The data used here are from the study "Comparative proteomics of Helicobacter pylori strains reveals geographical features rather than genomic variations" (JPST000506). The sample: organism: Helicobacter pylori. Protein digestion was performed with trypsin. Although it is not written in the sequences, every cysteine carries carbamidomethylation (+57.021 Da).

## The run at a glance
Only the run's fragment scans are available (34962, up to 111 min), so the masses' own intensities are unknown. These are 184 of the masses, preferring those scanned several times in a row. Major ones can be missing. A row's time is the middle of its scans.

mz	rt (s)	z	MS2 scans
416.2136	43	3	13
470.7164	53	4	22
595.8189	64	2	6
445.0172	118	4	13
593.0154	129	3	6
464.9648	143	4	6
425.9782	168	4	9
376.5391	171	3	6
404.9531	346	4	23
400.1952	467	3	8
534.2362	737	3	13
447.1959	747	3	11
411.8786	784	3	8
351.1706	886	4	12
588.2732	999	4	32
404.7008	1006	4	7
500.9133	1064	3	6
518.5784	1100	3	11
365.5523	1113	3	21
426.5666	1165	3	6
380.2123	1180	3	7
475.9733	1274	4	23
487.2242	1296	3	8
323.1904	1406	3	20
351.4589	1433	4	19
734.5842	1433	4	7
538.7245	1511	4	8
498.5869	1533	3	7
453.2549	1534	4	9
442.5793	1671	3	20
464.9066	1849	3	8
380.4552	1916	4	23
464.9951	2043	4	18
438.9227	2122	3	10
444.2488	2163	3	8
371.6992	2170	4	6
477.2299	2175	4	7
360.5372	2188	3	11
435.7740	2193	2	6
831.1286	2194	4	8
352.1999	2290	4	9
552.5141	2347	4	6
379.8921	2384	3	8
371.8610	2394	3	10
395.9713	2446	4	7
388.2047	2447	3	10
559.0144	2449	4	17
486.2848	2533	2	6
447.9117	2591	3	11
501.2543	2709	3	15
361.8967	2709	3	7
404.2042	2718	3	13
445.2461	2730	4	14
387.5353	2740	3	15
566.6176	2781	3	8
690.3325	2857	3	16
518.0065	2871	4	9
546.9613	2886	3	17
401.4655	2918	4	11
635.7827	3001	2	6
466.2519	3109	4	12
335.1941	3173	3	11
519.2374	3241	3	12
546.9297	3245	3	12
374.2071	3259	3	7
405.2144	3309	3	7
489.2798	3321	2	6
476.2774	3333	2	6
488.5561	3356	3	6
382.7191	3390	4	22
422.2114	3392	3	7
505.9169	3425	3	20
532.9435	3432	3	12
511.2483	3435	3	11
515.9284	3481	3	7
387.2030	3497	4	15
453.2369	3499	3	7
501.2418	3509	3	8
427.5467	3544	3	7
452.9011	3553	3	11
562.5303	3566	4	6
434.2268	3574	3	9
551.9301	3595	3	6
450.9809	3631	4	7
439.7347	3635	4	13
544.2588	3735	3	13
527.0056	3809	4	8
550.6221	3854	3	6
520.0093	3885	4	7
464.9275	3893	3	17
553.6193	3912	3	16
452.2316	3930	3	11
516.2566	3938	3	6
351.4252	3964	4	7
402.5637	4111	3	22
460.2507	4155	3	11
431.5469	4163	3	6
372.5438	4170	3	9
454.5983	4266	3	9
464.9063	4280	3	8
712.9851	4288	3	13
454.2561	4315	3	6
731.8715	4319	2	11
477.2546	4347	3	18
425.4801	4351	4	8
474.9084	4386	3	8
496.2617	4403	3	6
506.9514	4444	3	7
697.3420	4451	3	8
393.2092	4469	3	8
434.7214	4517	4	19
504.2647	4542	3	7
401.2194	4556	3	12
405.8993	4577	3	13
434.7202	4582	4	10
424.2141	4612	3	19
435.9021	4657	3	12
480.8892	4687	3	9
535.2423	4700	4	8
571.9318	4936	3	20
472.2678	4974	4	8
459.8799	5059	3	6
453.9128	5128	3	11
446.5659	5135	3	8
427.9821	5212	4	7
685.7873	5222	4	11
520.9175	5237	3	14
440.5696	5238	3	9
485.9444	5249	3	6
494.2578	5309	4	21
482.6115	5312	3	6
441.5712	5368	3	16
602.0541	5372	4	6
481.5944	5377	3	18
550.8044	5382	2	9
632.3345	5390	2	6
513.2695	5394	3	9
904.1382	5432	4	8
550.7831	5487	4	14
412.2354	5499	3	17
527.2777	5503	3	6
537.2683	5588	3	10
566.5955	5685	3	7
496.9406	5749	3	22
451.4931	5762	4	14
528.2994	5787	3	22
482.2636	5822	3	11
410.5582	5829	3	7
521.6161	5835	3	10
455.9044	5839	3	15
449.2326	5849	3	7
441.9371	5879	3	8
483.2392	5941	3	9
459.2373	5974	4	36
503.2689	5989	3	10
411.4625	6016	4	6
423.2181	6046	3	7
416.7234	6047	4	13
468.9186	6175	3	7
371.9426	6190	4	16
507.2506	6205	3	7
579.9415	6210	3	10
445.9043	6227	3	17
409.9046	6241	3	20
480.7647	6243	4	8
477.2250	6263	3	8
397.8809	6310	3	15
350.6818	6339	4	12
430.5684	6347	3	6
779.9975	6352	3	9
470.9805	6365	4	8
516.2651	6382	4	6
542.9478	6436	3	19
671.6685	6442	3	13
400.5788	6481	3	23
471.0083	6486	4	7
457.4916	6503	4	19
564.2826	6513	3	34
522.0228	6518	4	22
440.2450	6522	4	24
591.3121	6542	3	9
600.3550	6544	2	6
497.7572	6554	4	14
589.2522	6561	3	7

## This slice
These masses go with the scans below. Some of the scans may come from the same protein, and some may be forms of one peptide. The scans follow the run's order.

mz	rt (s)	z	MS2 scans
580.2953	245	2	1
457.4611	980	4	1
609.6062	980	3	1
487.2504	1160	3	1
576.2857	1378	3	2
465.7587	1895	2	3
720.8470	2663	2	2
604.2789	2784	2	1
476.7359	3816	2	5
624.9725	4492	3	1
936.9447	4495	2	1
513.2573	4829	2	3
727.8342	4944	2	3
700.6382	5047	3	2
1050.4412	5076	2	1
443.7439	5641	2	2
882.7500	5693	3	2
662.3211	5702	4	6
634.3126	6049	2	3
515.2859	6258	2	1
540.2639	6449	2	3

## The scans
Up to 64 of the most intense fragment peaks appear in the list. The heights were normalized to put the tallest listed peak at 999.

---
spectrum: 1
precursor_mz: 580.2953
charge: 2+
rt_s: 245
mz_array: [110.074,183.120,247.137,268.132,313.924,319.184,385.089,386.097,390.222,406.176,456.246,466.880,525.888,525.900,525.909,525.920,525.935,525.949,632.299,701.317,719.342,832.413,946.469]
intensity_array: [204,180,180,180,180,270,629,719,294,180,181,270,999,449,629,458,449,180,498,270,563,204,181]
Fragment annotation: 632.299 = y6, 719.342 = y7, 832.413 = y8, 946.469 = y9
Shortlist:
#1 GGVNLSNQASGR [very likely, 90%]
Protein: Vacuolating cytotoxin autotransporter (vacA, A0A286P1E6)

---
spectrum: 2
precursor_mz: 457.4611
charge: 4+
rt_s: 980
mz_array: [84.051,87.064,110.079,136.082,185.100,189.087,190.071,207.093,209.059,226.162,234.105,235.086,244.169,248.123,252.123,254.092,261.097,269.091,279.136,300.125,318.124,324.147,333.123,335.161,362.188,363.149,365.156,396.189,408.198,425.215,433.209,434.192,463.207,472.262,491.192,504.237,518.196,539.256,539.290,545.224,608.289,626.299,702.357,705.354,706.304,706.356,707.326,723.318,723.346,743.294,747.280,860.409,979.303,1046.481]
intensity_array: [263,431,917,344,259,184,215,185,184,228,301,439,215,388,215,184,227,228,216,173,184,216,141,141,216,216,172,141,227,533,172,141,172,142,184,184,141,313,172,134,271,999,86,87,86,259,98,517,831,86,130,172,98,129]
Fragment annotation: 425.215 = y3, 539.256 = y4, 608.289 = y5-H2O, 626.299 = y5, 706.304 = y6-NH3, 723.346 = y6, 860.409 = y7, 1046.481 = y8
Shortlist:
#1 NSEQNHAWHPSNYSR [very likely, 90%]
Protein: Penicillin binding protein (pbp1, A9ZLW8)

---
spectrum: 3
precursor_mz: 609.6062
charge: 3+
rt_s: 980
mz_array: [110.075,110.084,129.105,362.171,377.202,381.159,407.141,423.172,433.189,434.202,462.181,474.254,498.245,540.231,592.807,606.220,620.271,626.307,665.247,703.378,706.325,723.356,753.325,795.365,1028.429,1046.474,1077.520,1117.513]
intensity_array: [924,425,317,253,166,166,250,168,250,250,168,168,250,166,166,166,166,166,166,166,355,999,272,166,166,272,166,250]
Fragment annotation: 362.171 = y6 2+, 706.325 = y6-NH3, 723.356 = y6, 1046.474 = y8, 1117.513 = y9
Shortlist:
#1 NSEQNHAWHPSNYSR [toss-up, 60%]
Protein: Penicillin binding protein (pbp1, A9ZLW8), if the peptide is right

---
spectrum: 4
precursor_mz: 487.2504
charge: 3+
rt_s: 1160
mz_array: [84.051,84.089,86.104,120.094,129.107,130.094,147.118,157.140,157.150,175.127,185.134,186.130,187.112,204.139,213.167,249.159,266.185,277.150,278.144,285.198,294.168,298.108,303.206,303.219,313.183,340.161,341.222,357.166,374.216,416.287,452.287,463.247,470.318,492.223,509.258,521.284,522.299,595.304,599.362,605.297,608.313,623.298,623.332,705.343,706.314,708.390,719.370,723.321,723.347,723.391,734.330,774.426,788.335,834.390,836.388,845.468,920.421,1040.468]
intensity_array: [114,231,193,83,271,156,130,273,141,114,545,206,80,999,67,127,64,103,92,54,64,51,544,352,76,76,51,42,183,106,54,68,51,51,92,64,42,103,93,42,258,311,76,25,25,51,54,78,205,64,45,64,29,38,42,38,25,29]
Fragment annotation: 294.168 = b2, 374.216 = y3, 492.223 = b4-NH3, 509.258 = b4, 521.284 = y4, 595.304 = a5, 605.297 = b5-H2O, 608.313 = y5, 623.298 = b5, 705.343 = y6-H2O, 706.314 = y6-NH3, 719.370 = b6-NH3, 723.347 = y6, 834.390 = b7-NH3, 920.421 = b8-H2O
Shortlist:
#1 RHTNNIDSFAQR isolated at M+1 [near certain, 99%]
Protein: Vacuolating cytotoxin autotransporter (vacA, A0A286P1E6)

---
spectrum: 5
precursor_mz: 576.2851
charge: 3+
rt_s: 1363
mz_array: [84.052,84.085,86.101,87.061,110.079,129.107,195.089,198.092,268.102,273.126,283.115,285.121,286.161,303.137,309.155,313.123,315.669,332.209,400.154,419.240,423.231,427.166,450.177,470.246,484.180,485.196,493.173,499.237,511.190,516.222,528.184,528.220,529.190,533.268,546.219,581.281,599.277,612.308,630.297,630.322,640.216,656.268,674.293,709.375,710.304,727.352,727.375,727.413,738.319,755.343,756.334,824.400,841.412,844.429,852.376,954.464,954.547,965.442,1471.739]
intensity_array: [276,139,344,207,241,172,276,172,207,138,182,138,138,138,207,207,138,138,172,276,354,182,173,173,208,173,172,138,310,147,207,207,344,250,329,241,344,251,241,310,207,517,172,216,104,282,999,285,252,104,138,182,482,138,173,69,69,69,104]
Fragment annotation: 309.155 = NPP internal, 315.669 = y6 2+, 529.190 = b5-NH3, 533.268 = y5, 546.219 = b5, 612.308 = y6-H2O, 630.322 = y6, 656.268 = b6-H2O, 709.375 = y7-H2O, 727.375 = y7, 755.343 = b7-H2O, 824.400 = y8-NH3, 841.412 = y8
Shortlist:
#1 QDSNTQVINPPNSGQK [very likely, 90%]
Protein: Vacuolating cytotoxin autotransporter (vacA, A0A286P1E6)

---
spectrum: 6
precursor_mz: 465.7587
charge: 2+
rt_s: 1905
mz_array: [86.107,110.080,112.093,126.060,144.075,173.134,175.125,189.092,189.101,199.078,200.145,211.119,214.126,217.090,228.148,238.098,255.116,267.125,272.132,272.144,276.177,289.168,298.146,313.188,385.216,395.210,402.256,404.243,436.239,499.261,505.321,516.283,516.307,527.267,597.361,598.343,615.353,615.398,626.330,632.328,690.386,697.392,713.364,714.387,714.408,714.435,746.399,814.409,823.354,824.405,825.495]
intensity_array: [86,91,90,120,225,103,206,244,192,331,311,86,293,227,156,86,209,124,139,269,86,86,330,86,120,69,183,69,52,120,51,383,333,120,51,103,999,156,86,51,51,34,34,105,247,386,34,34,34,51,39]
Fragment annotation: 272.132 = y2-NH3, 289.168 = y2, 298.146 = b3-H2O, 313.188 = VVN internal, 385.216 = y3-NH3, 499.261 = y4-NH3, 516.283 = y4, 615.353 = y5, 697.392 = y6-NH3, 714.435 = y6
Shortlist:
#1 DTVVNINR [near certain, 98%]
Protein: Vacuolating cytotoxin autotransporter (vacA, A0A286P1E6)

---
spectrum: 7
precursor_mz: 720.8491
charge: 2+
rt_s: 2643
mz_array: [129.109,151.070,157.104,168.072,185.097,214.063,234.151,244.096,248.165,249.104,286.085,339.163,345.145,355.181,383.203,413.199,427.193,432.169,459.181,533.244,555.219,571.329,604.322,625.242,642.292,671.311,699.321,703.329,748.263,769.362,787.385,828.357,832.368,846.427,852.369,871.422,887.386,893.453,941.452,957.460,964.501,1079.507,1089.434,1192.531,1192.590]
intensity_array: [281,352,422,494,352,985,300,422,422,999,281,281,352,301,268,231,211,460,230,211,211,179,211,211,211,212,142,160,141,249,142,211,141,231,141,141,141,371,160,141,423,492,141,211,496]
Fragment annotation: 248.165 = y2, 413.199 = b4-CH4SO, 459.181 = b4-H2O, 604.322 = y5, 893.453 = y8, 964.501 = y9, 1079.507 = y10, 1192.590 = y11
Shortlist:
#1 TM[Oxidation]IDATSTNEITK [near certain, 99%]
Protein: a variant or close relative of Vacuolating cytotoxin autotransporter (vacA, A0A286P1E6)

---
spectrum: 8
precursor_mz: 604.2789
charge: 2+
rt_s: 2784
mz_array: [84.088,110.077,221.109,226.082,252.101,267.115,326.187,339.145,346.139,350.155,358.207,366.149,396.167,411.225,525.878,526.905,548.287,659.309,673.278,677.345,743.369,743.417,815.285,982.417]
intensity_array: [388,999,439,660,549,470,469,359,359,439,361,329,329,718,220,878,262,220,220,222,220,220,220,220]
Fragment annotation: 226.082 = b2, 411.225 = y3, 548.287 = y4, 659.309 = y5-H2O
Shortlist:
#1 [Gln->pyro-Glu]-QNASFEHTYK [very likely, 90%]
Protein: Fe(2+) transporter FeoB (feoB, O25396)

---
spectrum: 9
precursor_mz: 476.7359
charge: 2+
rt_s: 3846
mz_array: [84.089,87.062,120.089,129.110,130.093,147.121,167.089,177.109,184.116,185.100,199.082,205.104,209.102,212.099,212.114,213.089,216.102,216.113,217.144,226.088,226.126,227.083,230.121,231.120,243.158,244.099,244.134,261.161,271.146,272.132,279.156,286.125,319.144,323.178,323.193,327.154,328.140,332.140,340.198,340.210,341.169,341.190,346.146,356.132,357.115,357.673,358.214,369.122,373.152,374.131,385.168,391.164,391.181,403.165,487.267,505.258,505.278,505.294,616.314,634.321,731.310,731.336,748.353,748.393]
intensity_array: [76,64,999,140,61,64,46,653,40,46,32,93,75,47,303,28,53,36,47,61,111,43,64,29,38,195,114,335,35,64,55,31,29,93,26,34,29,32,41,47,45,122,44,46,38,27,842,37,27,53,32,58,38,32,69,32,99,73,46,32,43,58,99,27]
Fragment annotation: 244.134 = y2-NH3, 261.161 = y2, 319.144 = b3, 340.198 = y3-H2O, 341.190 = y3-NH3, 358.214 = y3, 373.152 = FNE-H2O internal, 391.164 = FNE internal, 487.267 = y4-H2O, 505.278 = y4, 616.314 = y5-H2O, 634.321 = y5, 731.336 = y6-NH3, 748.353 = y6
Shortlist:
#1 GFNEFPNK [near certain, 99%]
Protein: Vacuolating cytotoxin autotransporter (vacA, A0A286P1E6)

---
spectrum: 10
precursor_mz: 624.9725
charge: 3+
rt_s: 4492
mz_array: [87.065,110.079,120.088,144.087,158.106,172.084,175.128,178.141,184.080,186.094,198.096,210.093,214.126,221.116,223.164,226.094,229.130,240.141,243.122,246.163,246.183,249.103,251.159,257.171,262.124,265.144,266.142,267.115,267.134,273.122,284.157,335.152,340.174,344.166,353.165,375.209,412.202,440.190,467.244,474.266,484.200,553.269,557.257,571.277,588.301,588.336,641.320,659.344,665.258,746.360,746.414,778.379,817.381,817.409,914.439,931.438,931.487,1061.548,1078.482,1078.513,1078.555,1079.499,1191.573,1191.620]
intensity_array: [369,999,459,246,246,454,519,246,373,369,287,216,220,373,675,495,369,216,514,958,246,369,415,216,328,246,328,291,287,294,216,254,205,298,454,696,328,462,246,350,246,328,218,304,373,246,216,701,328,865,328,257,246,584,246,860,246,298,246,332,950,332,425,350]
Fragment annotation: 229.130 = y2-NH3, 474.266 = y4, 571.277 = y5-NH3, 588.301 = y5, 641.320 = y6-H2O, 659.344 = y6, 665.258 = b7-NH3, 746.360 = y7, 817.409 = y8, 914.439 = y9-NH3, 931.438 = y9, 1078.513 = y10, 1191.620 = y11
Shortlist:
#1 NGASSQHLFNASANVEAR [very likely, 90%]
Protein: Vacuolating cytotoxin autotransporter (vacA, A0A286P1E6)

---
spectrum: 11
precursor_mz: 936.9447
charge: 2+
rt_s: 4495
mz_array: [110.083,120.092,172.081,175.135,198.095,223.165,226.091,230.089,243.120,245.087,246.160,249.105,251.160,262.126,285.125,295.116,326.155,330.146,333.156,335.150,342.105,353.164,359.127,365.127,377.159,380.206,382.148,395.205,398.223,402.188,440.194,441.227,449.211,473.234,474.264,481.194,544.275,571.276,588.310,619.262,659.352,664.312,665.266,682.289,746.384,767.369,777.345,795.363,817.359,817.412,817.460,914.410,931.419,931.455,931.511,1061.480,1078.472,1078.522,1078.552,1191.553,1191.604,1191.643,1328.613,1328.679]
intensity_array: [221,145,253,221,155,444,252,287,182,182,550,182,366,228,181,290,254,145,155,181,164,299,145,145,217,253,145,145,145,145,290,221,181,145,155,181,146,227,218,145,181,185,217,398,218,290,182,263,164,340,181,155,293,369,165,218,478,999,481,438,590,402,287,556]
Same neutral mass as scan 10, in a different charge state and at about the same time. Shared peaks include that scan's y4, y5, y6, y8, y9, y10 and y11.
Fragment annotation: 246.160 = y2, 330.146 = b4, 333.156 = FNA internal, 474.264 = y4, 571.276 = y5-NH3, 588.310 = y5, 659.352 = y6, 665.266 = b7-NH3, 682.289 = b7, 746.384 = y7, 795.363 = b8, 817.412 = y8, 931.455 = y9, 1078.522 = y10, 1191.604 = y11, 1328.679 = y12
Shortlist:
#1 NGASSQHLFNASANVEAR [near certain, 99%]
Protein: Vacuolating cytotoxin autotransporter (vacA, A0A286P1E6)

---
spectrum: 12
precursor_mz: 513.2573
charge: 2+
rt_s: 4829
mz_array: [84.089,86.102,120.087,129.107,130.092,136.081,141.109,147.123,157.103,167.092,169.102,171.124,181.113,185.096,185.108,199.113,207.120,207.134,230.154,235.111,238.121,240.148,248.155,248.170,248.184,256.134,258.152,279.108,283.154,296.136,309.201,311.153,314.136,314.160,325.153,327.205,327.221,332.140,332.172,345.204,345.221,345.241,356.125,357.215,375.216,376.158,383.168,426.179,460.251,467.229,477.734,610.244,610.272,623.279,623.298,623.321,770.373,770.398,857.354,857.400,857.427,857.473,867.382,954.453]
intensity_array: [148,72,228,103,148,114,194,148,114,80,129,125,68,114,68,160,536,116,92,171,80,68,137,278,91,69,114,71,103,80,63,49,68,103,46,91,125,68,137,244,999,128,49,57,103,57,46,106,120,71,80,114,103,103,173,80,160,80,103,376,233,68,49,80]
Fragment annotation: 230.154 = y2-H2O, 238.121 = b3-H2O, 256.134 = b3, 327.205 = y3-H2O, 477.734 = y8 2+, 623.298 = y5, 770.373 = y6, 857.400 = y7, 954.453 = y8
Shortlist:
#1 APSFYDPTK [very likely, 90%]
Protein: Penicillin binding protein (pbp1, A9ZLW8)

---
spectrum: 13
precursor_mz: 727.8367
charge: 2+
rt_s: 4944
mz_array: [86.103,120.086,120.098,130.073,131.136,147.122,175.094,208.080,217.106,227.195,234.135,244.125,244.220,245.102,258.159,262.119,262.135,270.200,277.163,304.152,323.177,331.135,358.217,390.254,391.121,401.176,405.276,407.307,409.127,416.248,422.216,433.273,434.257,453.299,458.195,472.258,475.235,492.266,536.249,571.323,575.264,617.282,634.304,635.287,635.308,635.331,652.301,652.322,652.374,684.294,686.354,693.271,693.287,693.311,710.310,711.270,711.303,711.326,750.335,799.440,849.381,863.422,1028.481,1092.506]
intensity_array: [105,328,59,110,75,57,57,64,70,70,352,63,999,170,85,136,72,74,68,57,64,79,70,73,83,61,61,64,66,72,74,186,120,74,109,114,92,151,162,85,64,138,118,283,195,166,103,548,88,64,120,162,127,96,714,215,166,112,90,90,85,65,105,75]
Fragment annotation: 262.119 = b2, 536.249 = y4, 635.308 = y5, 750.335 = y6, 863.422 = y7, 1092.506 = y10
Shortlist:
#1 NFTGGDLDVNM[Oxidation]QK [very likely, 90%]
Protein: Vacuolating cytotoxin autotransporter (vacA, A0A286P1E6)

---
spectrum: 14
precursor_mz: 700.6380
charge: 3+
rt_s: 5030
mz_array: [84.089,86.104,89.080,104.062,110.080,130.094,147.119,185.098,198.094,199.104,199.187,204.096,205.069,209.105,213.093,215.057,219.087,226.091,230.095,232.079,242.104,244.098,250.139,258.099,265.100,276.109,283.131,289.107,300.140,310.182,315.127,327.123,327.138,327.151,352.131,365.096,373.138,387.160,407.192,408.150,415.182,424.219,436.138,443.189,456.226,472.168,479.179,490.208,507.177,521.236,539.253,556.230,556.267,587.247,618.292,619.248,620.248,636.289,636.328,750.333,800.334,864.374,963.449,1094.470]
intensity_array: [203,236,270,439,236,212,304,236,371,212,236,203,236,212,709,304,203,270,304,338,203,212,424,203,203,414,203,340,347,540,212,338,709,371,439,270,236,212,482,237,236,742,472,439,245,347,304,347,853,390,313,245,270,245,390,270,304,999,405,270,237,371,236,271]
Fragment annotation: 232.079 = b2, 310.182 = y2, 365.096 = CGM[Oxidation] internal, 387.160 = GNQS internal, 407.192 = y3-NH3, 424.219 = y3, 436.138 = b4, 507.177 = b5, 521.236 = y4-H2O, 539.253 = y4, 618.292 = y5-H2O, 620.248 = b6, 636.289 = y5, 750.333 = y6, 864.374 = y7, 963.449 = y8
Shortlist:
#1 ACGM[Oxidation]AIGNQSMVNNPDNYK [very likely, 95%]
Protein: a variant or close relative of Vacuolating cytotoxin autotransporter (vacA, A0A286P1E6)

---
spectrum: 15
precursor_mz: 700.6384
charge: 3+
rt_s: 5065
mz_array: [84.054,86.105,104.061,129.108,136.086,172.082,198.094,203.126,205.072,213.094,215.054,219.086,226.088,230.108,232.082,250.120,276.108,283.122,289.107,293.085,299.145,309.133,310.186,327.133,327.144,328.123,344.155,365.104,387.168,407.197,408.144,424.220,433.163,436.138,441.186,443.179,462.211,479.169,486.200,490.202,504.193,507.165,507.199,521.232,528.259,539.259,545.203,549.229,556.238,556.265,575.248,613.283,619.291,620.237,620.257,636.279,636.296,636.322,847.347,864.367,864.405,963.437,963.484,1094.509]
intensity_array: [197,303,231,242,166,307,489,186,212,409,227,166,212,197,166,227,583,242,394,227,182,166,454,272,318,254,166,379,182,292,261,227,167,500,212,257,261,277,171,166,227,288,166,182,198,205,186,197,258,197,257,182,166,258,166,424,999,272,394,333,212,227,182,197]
Fragment annotation: 327.133 = NPD internal, 407.197 = y3-NH3, 424.220 = y3, 436.138 = b4, 507.165 = b5, 521.232 = y4-H2O, 620.257 = b6, 636.296 = y5, 847.347 = y7-NH3, 963.437 = y8, 1094.509 = y9
Shortlist:
#1 ACGM[Oxidation]AIGNQSMVNNPDNYK [toss-up, 45%]
Protein: a variant or close relative of Vacuolating cytotoxin autotransporter (vacA, A0A286P1E6), if the peptide is right

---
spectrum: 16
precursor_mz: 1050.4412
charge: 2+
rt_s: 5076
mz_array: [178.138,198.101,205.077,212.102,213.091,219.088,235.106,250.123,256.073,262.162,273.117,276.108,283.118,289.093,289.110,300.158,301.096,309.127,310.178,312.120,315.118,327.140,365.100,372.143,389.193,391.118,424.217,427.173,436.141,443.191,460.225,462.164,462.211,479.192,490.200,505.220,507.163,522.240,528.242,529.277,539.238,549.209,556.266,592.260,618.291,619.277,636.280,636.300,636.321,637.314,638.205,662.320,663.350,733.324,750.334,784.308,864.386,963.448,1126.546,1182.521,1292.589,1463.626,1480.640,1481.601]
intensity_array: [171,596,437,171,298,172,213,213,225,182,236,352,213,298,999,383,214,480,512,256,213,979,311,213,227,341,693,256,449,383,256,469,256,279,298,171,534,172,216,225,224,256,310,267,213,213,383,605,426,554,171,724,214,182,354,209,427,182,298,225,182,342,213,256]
The same neutral mass as scan 14, in a different charge state. Shared peaks include that scan's y2, y3, y5, y6, y7 and y8.
Fragment annotation: 289.093 = b3, 310.178 = y2, 424.217 = y3, 507.163 = b5, 539.238 = y4, 618.291 = y5-H2O, 619.277 = y5-NH3, 636.300 = y5, 733.324 = y6-NH3, 750.334 = y6, 864.386 = y7, 963.448 = y8, 1463.626 = y13-NH3, 1480.640 = y13
Shortlist:
#1 ACGM[Oxidation]AIGNQSMVNNPDNYK [near certain, 99%]
Protein: a variant or close relative of Vacuolating cytotoxin autotransporter (vacA, A0A286P1E6)

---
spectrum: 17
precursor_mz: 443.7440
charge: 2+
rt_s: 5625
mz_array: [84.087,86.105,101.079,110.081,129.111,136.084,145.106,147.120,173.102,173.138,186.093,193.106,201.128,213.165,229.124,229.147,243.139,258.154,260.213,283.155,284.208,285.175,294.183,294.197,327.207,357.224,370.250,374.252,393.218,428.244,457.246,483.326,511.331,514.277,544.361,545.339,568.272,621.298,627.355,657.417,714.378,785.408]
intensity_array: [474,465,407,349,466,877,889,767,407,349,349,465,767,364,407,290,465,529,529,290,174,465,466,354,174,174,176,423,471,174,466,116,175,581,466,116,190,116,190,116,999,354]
Fragment annotation: 294.183 = y2, 393.218 = y7 2+, 457.246 = y3, 627.355 = y5, 714.378 = y6, 785.408 = y7
Shortlist:
#1 TASLGYFK [near certain, 98%]
Protein: Penicillin binding protein (pbp1, A9ZLW8)

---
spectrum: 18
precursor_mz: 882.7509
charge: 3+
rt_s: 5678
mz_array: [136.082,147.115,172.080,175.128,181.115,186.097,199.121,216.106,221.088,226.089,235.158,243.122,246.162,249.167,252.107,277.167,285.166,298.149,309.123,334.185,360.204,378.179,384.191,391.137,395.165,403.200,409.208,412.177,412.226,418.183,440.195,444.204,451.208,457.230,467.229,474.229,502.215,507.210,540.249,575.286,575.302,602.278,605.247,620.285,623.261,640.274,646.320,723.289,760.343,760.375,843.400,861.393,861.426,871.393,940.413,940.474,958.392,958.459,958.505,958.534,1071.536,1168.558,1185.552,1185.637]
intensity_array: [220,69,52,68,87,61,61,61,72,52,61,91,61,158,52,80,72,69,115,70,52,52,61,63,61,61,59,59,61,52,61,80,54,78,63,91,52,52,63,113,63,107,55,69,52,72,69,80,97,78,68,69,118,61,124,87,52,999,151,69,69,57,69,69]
Fragment annotation: 360.204 = y3, 575.286 = y5, 646.320 = y6, 760.375 = y7, 843.400 = y8-H2O, 861.426 = y8, 940.474 = y9-H2O, 958.459 = y9, 1071.536 = y10, 1168.558 = y11-NH3, 1185.552 = y24 2+
Shortlist:
#1 YLGNATPAENGGNTTNLPTNATNNAR [very likely, 90%]
Protein: Vacuolating cytotoxin autotransporter (vacA, A0A286P1E6)

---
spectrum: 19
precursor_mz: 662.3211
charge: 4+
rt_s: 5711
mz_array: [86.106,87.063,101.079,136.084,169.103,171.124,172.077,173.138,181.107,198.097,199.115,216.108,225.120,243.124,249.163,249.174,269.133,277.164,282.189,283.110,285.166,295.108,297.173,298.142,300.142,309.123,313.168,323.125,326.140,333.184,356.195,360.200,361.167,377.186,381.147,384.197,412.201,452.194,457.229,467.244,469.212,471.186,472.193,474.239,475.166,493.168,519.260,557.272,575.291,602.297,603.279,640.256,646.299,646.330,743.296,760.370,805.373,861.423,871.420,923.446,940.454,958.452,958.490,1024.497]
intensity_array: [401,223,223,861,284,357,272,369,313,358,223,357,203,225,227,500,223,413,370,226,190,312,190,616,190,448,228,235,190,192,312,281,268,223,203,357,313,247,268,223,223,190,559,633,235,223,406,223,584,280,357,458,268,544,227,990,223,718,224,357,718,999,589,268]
The same neutral mass as scan 18, at another charge. Recurring here: scan 18's y3, y5, y6, y7 and y8.
Fragment annotation: 249.163 = a2, 298.142 = PAE internal, 356.195 = LGNA internal, 360.200 = y3, 474.239 = y4, 519.260 = b5, 557.272 = y5-H2O, 575.291 = y5, 602.297 = b6-H2O, 603.279 = b6-NH3, 646.330 = y6, 760.370 = y7, 861.423 = y8, 940.454 = y9-H2O
Shortlist:
#1 YLGNATPAENGGNTTNLPTNATNNAR [very likely, 90%]
Protein: Vacuolating cytotoxin autotransporter (vacA, A0A286P1E6)

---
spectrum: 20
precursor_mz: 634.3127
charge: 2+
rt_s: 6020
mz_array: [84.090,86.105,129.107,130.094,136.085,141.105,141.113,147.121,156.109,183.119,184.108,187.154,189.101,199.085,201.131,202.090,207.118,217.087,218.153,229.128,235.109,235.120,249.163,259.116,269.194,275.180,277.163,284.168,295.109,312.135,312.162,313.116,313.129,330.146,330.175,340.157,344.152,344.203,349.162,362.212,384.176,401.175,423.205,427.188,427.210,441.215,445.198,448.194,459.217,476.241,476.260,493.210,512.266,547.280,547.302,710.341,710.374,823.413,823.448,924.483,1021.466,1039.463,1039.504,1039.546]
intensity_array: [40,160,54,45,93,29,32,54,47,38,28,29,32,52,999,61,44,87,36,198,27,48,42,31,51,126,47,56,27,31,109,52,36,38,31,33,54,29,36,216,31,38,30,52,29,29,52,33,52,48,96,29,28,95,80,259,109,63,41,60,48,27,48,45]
Fragment annotation: 218.153 = y2, 427.188 = b4-H2O, 445.198 = b4, 459.217 = y5-NH3, 476.241 = y5, 547.280 = y6, 710.341 = y7, 924.483 = y9, 1039.504 = y10
Shortlist:
#1 DIDTLYANSGAK [very likely, 90%]
Protein: a variant or close relative of Vacuolating cytotoxin autotransporter (vacA, A0A286P1E6)

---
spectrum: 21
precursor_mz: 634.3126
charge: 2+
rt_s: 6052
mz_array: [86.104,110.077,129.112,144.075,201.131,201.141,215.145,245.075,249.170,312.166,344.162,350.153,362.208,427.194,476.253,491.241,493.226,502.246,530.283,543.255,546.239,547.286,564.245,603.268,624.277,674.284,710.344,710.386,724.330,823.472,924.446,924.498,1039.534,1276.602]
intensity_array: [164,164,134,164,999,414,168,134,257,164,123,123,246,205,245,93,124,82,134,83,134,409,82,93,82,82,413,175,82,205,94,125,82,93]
Same precursor as scan 20. The peaks in common include that scan's y5, y6 and y7.
Fragment annotation: 362.208 = y4, 476.253 = y5, 493.226 = DTLY internal, 547.286 = y6, 710.344 = y7
Shortlist:
#1 DIDTLYANSGAK [very likely, 90%]
Protein: a variant or close relative of Vacuolating cytotoxin autotransporter (vacA, A0A286P1E6)

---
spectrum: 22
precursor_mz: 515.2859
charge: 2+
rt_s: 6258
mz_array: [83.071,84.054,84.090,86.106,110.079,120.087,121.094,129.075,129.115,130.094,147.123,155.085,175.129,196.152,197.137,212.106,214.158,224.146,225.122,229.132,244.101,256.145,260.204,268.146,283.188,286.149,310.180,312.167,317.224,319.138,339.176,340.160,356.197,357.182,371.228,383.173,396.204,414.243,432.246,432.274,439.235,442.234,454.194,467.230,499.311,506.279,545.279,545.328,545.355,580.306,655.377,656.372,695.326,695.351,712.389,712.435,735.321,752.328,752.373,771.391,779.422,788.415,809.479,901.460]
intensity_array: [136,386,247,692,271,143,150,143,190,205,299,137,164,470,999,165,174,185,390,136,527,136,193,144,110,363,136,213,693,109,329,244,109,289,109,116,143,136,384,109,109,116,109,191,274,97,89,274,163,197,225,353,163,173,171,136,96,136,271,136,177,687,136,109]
Fragment annotation: 214.158 = a2, 225.122 = b2-NH3, 317.224 = y3, 357.182 = b3, 432.246 = y4, 467.230 = b4-H2O, 506.279 = parent-H2O 2+, 545.328 = y5, 580.306 = b5-H2O, 655.377 = y6-H2O, 656.372 = y6-NH3, 695.326 = b6-H2O, 771.391 = y7-NH3, 788.415 = y7
Shortlist:
#1 QLDQLDGLK [toss-up, 50%]
#2 QLDQLDGIK [toss-up, 50%]
Mass alone cannot separate the I and L versions.
Protein: Penicillin binding protein (pbp1, A9ZLW8)

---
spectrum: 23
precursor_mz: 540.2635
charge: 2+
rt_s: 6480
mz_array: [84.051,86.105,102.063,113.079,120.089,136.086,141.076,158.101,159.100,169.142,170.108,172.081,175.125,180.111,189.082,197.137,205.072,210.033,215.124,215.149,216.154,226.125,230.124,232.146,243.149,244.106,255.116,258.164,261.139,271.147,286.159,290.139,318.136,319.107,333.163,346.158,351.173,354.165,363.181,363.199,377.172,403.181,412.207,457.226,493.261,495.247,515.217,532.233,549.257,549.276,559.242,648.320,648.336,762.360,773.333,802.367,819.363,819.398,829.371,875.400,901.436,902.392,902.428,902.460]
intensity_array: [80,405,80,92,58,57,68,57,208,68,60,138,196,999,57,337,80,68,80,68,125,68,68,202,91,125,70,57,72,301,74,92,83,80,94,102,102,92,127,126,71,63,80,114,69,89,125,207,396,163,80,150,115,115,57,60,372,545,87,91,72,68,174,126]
Fragment annotation: 346.158 = y3-NH3, 363.181 = y3, 532.233 = y4-NH3, 549.257 = y4, 648.336 = y5, 762.360 = y6, 802.367 = y7-NH3, 819.398 = y7, 902.428 = y8-CH4SO
Shortlist:
#1 LM[Oxidation]GNVWMGR [near certain, 99%]
Protein: Vacuolating cytotoxin autotransporter (vacA, A0A286P1E6)

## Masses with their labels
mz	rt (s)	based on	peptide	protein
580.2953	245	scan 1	GGVNLSNQASGR	vacA
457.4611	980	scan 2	NSEQNHAWHPSNYSR	pbp1
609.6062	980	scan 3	NSEQNHAWHPSNYSR (uncertain)	pbp1, if the peptide is right
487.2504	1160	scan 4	RHTNNIDSFAQR isolated at M+1	vacA
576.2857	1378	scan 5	QDSNTQVINPPNSGQK	vacA
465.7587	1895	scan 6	DTVVNINR	vacA
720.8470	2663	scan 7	TM[Oxidation]IDATSTNEITK	a variant or close relative of vacA
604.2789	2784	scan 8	[Gln->pyro-Glu]-QNASFEHTYK	feoB
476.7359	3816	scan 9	GFNEFPNK	vacA
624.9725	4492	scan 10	NGASSQHLFNASANVEAR	vacA
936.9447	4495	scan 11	NGASSQHLFNASANVEAR	vacA
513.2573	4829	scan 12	APSFYDPTK	pbp1
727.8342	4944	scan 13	NFTGGDLDVNM[Oxidation]QK	vacA
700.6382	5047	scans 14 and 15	ACGM[Oxidation]AIGNQSMVNNPDNYK	a variant or close relative of vacA
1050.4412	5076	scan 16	ACGM[Oxidation]AIGNQSMVNNPDNYK	a variant or close relative of vacA
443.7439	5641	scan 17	TASLGYFK	pbp1
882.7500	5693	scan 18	YLGNATPAENGGNTTNLPTNATNNAR	vacA
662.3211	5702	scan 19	YLGNATPAENGGNTTNLPTNATNNAR	vacA
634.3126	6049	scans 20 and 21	DIDTLYANSGAK	a variant or close relative of vacA
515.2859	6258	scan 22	QLDQLDGLK (I or L uncertain)	pbp1
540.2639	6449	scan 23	LM[Oxidation]GNVWMGR	vacA

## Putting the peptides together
- Scans 1, 4, 5, 6, 7, 9, 10, 11, 13, 14, 16, 18, 19, 20, 21 and 23: 12 peptides of Vacuolating cytotoxin autotransporter (vacA, A0A286P1E6) or of its close relatives. Scan 15 may belong here too.
- Scans 2, 12, 17 and 22: 4 peptides of Penicillin binding protein (pbp1, A9ZLW8). These scans cover residues 178-185, 205-213, 270-278 and 404-418 of its 660 residues. Scan 3 may belong here too.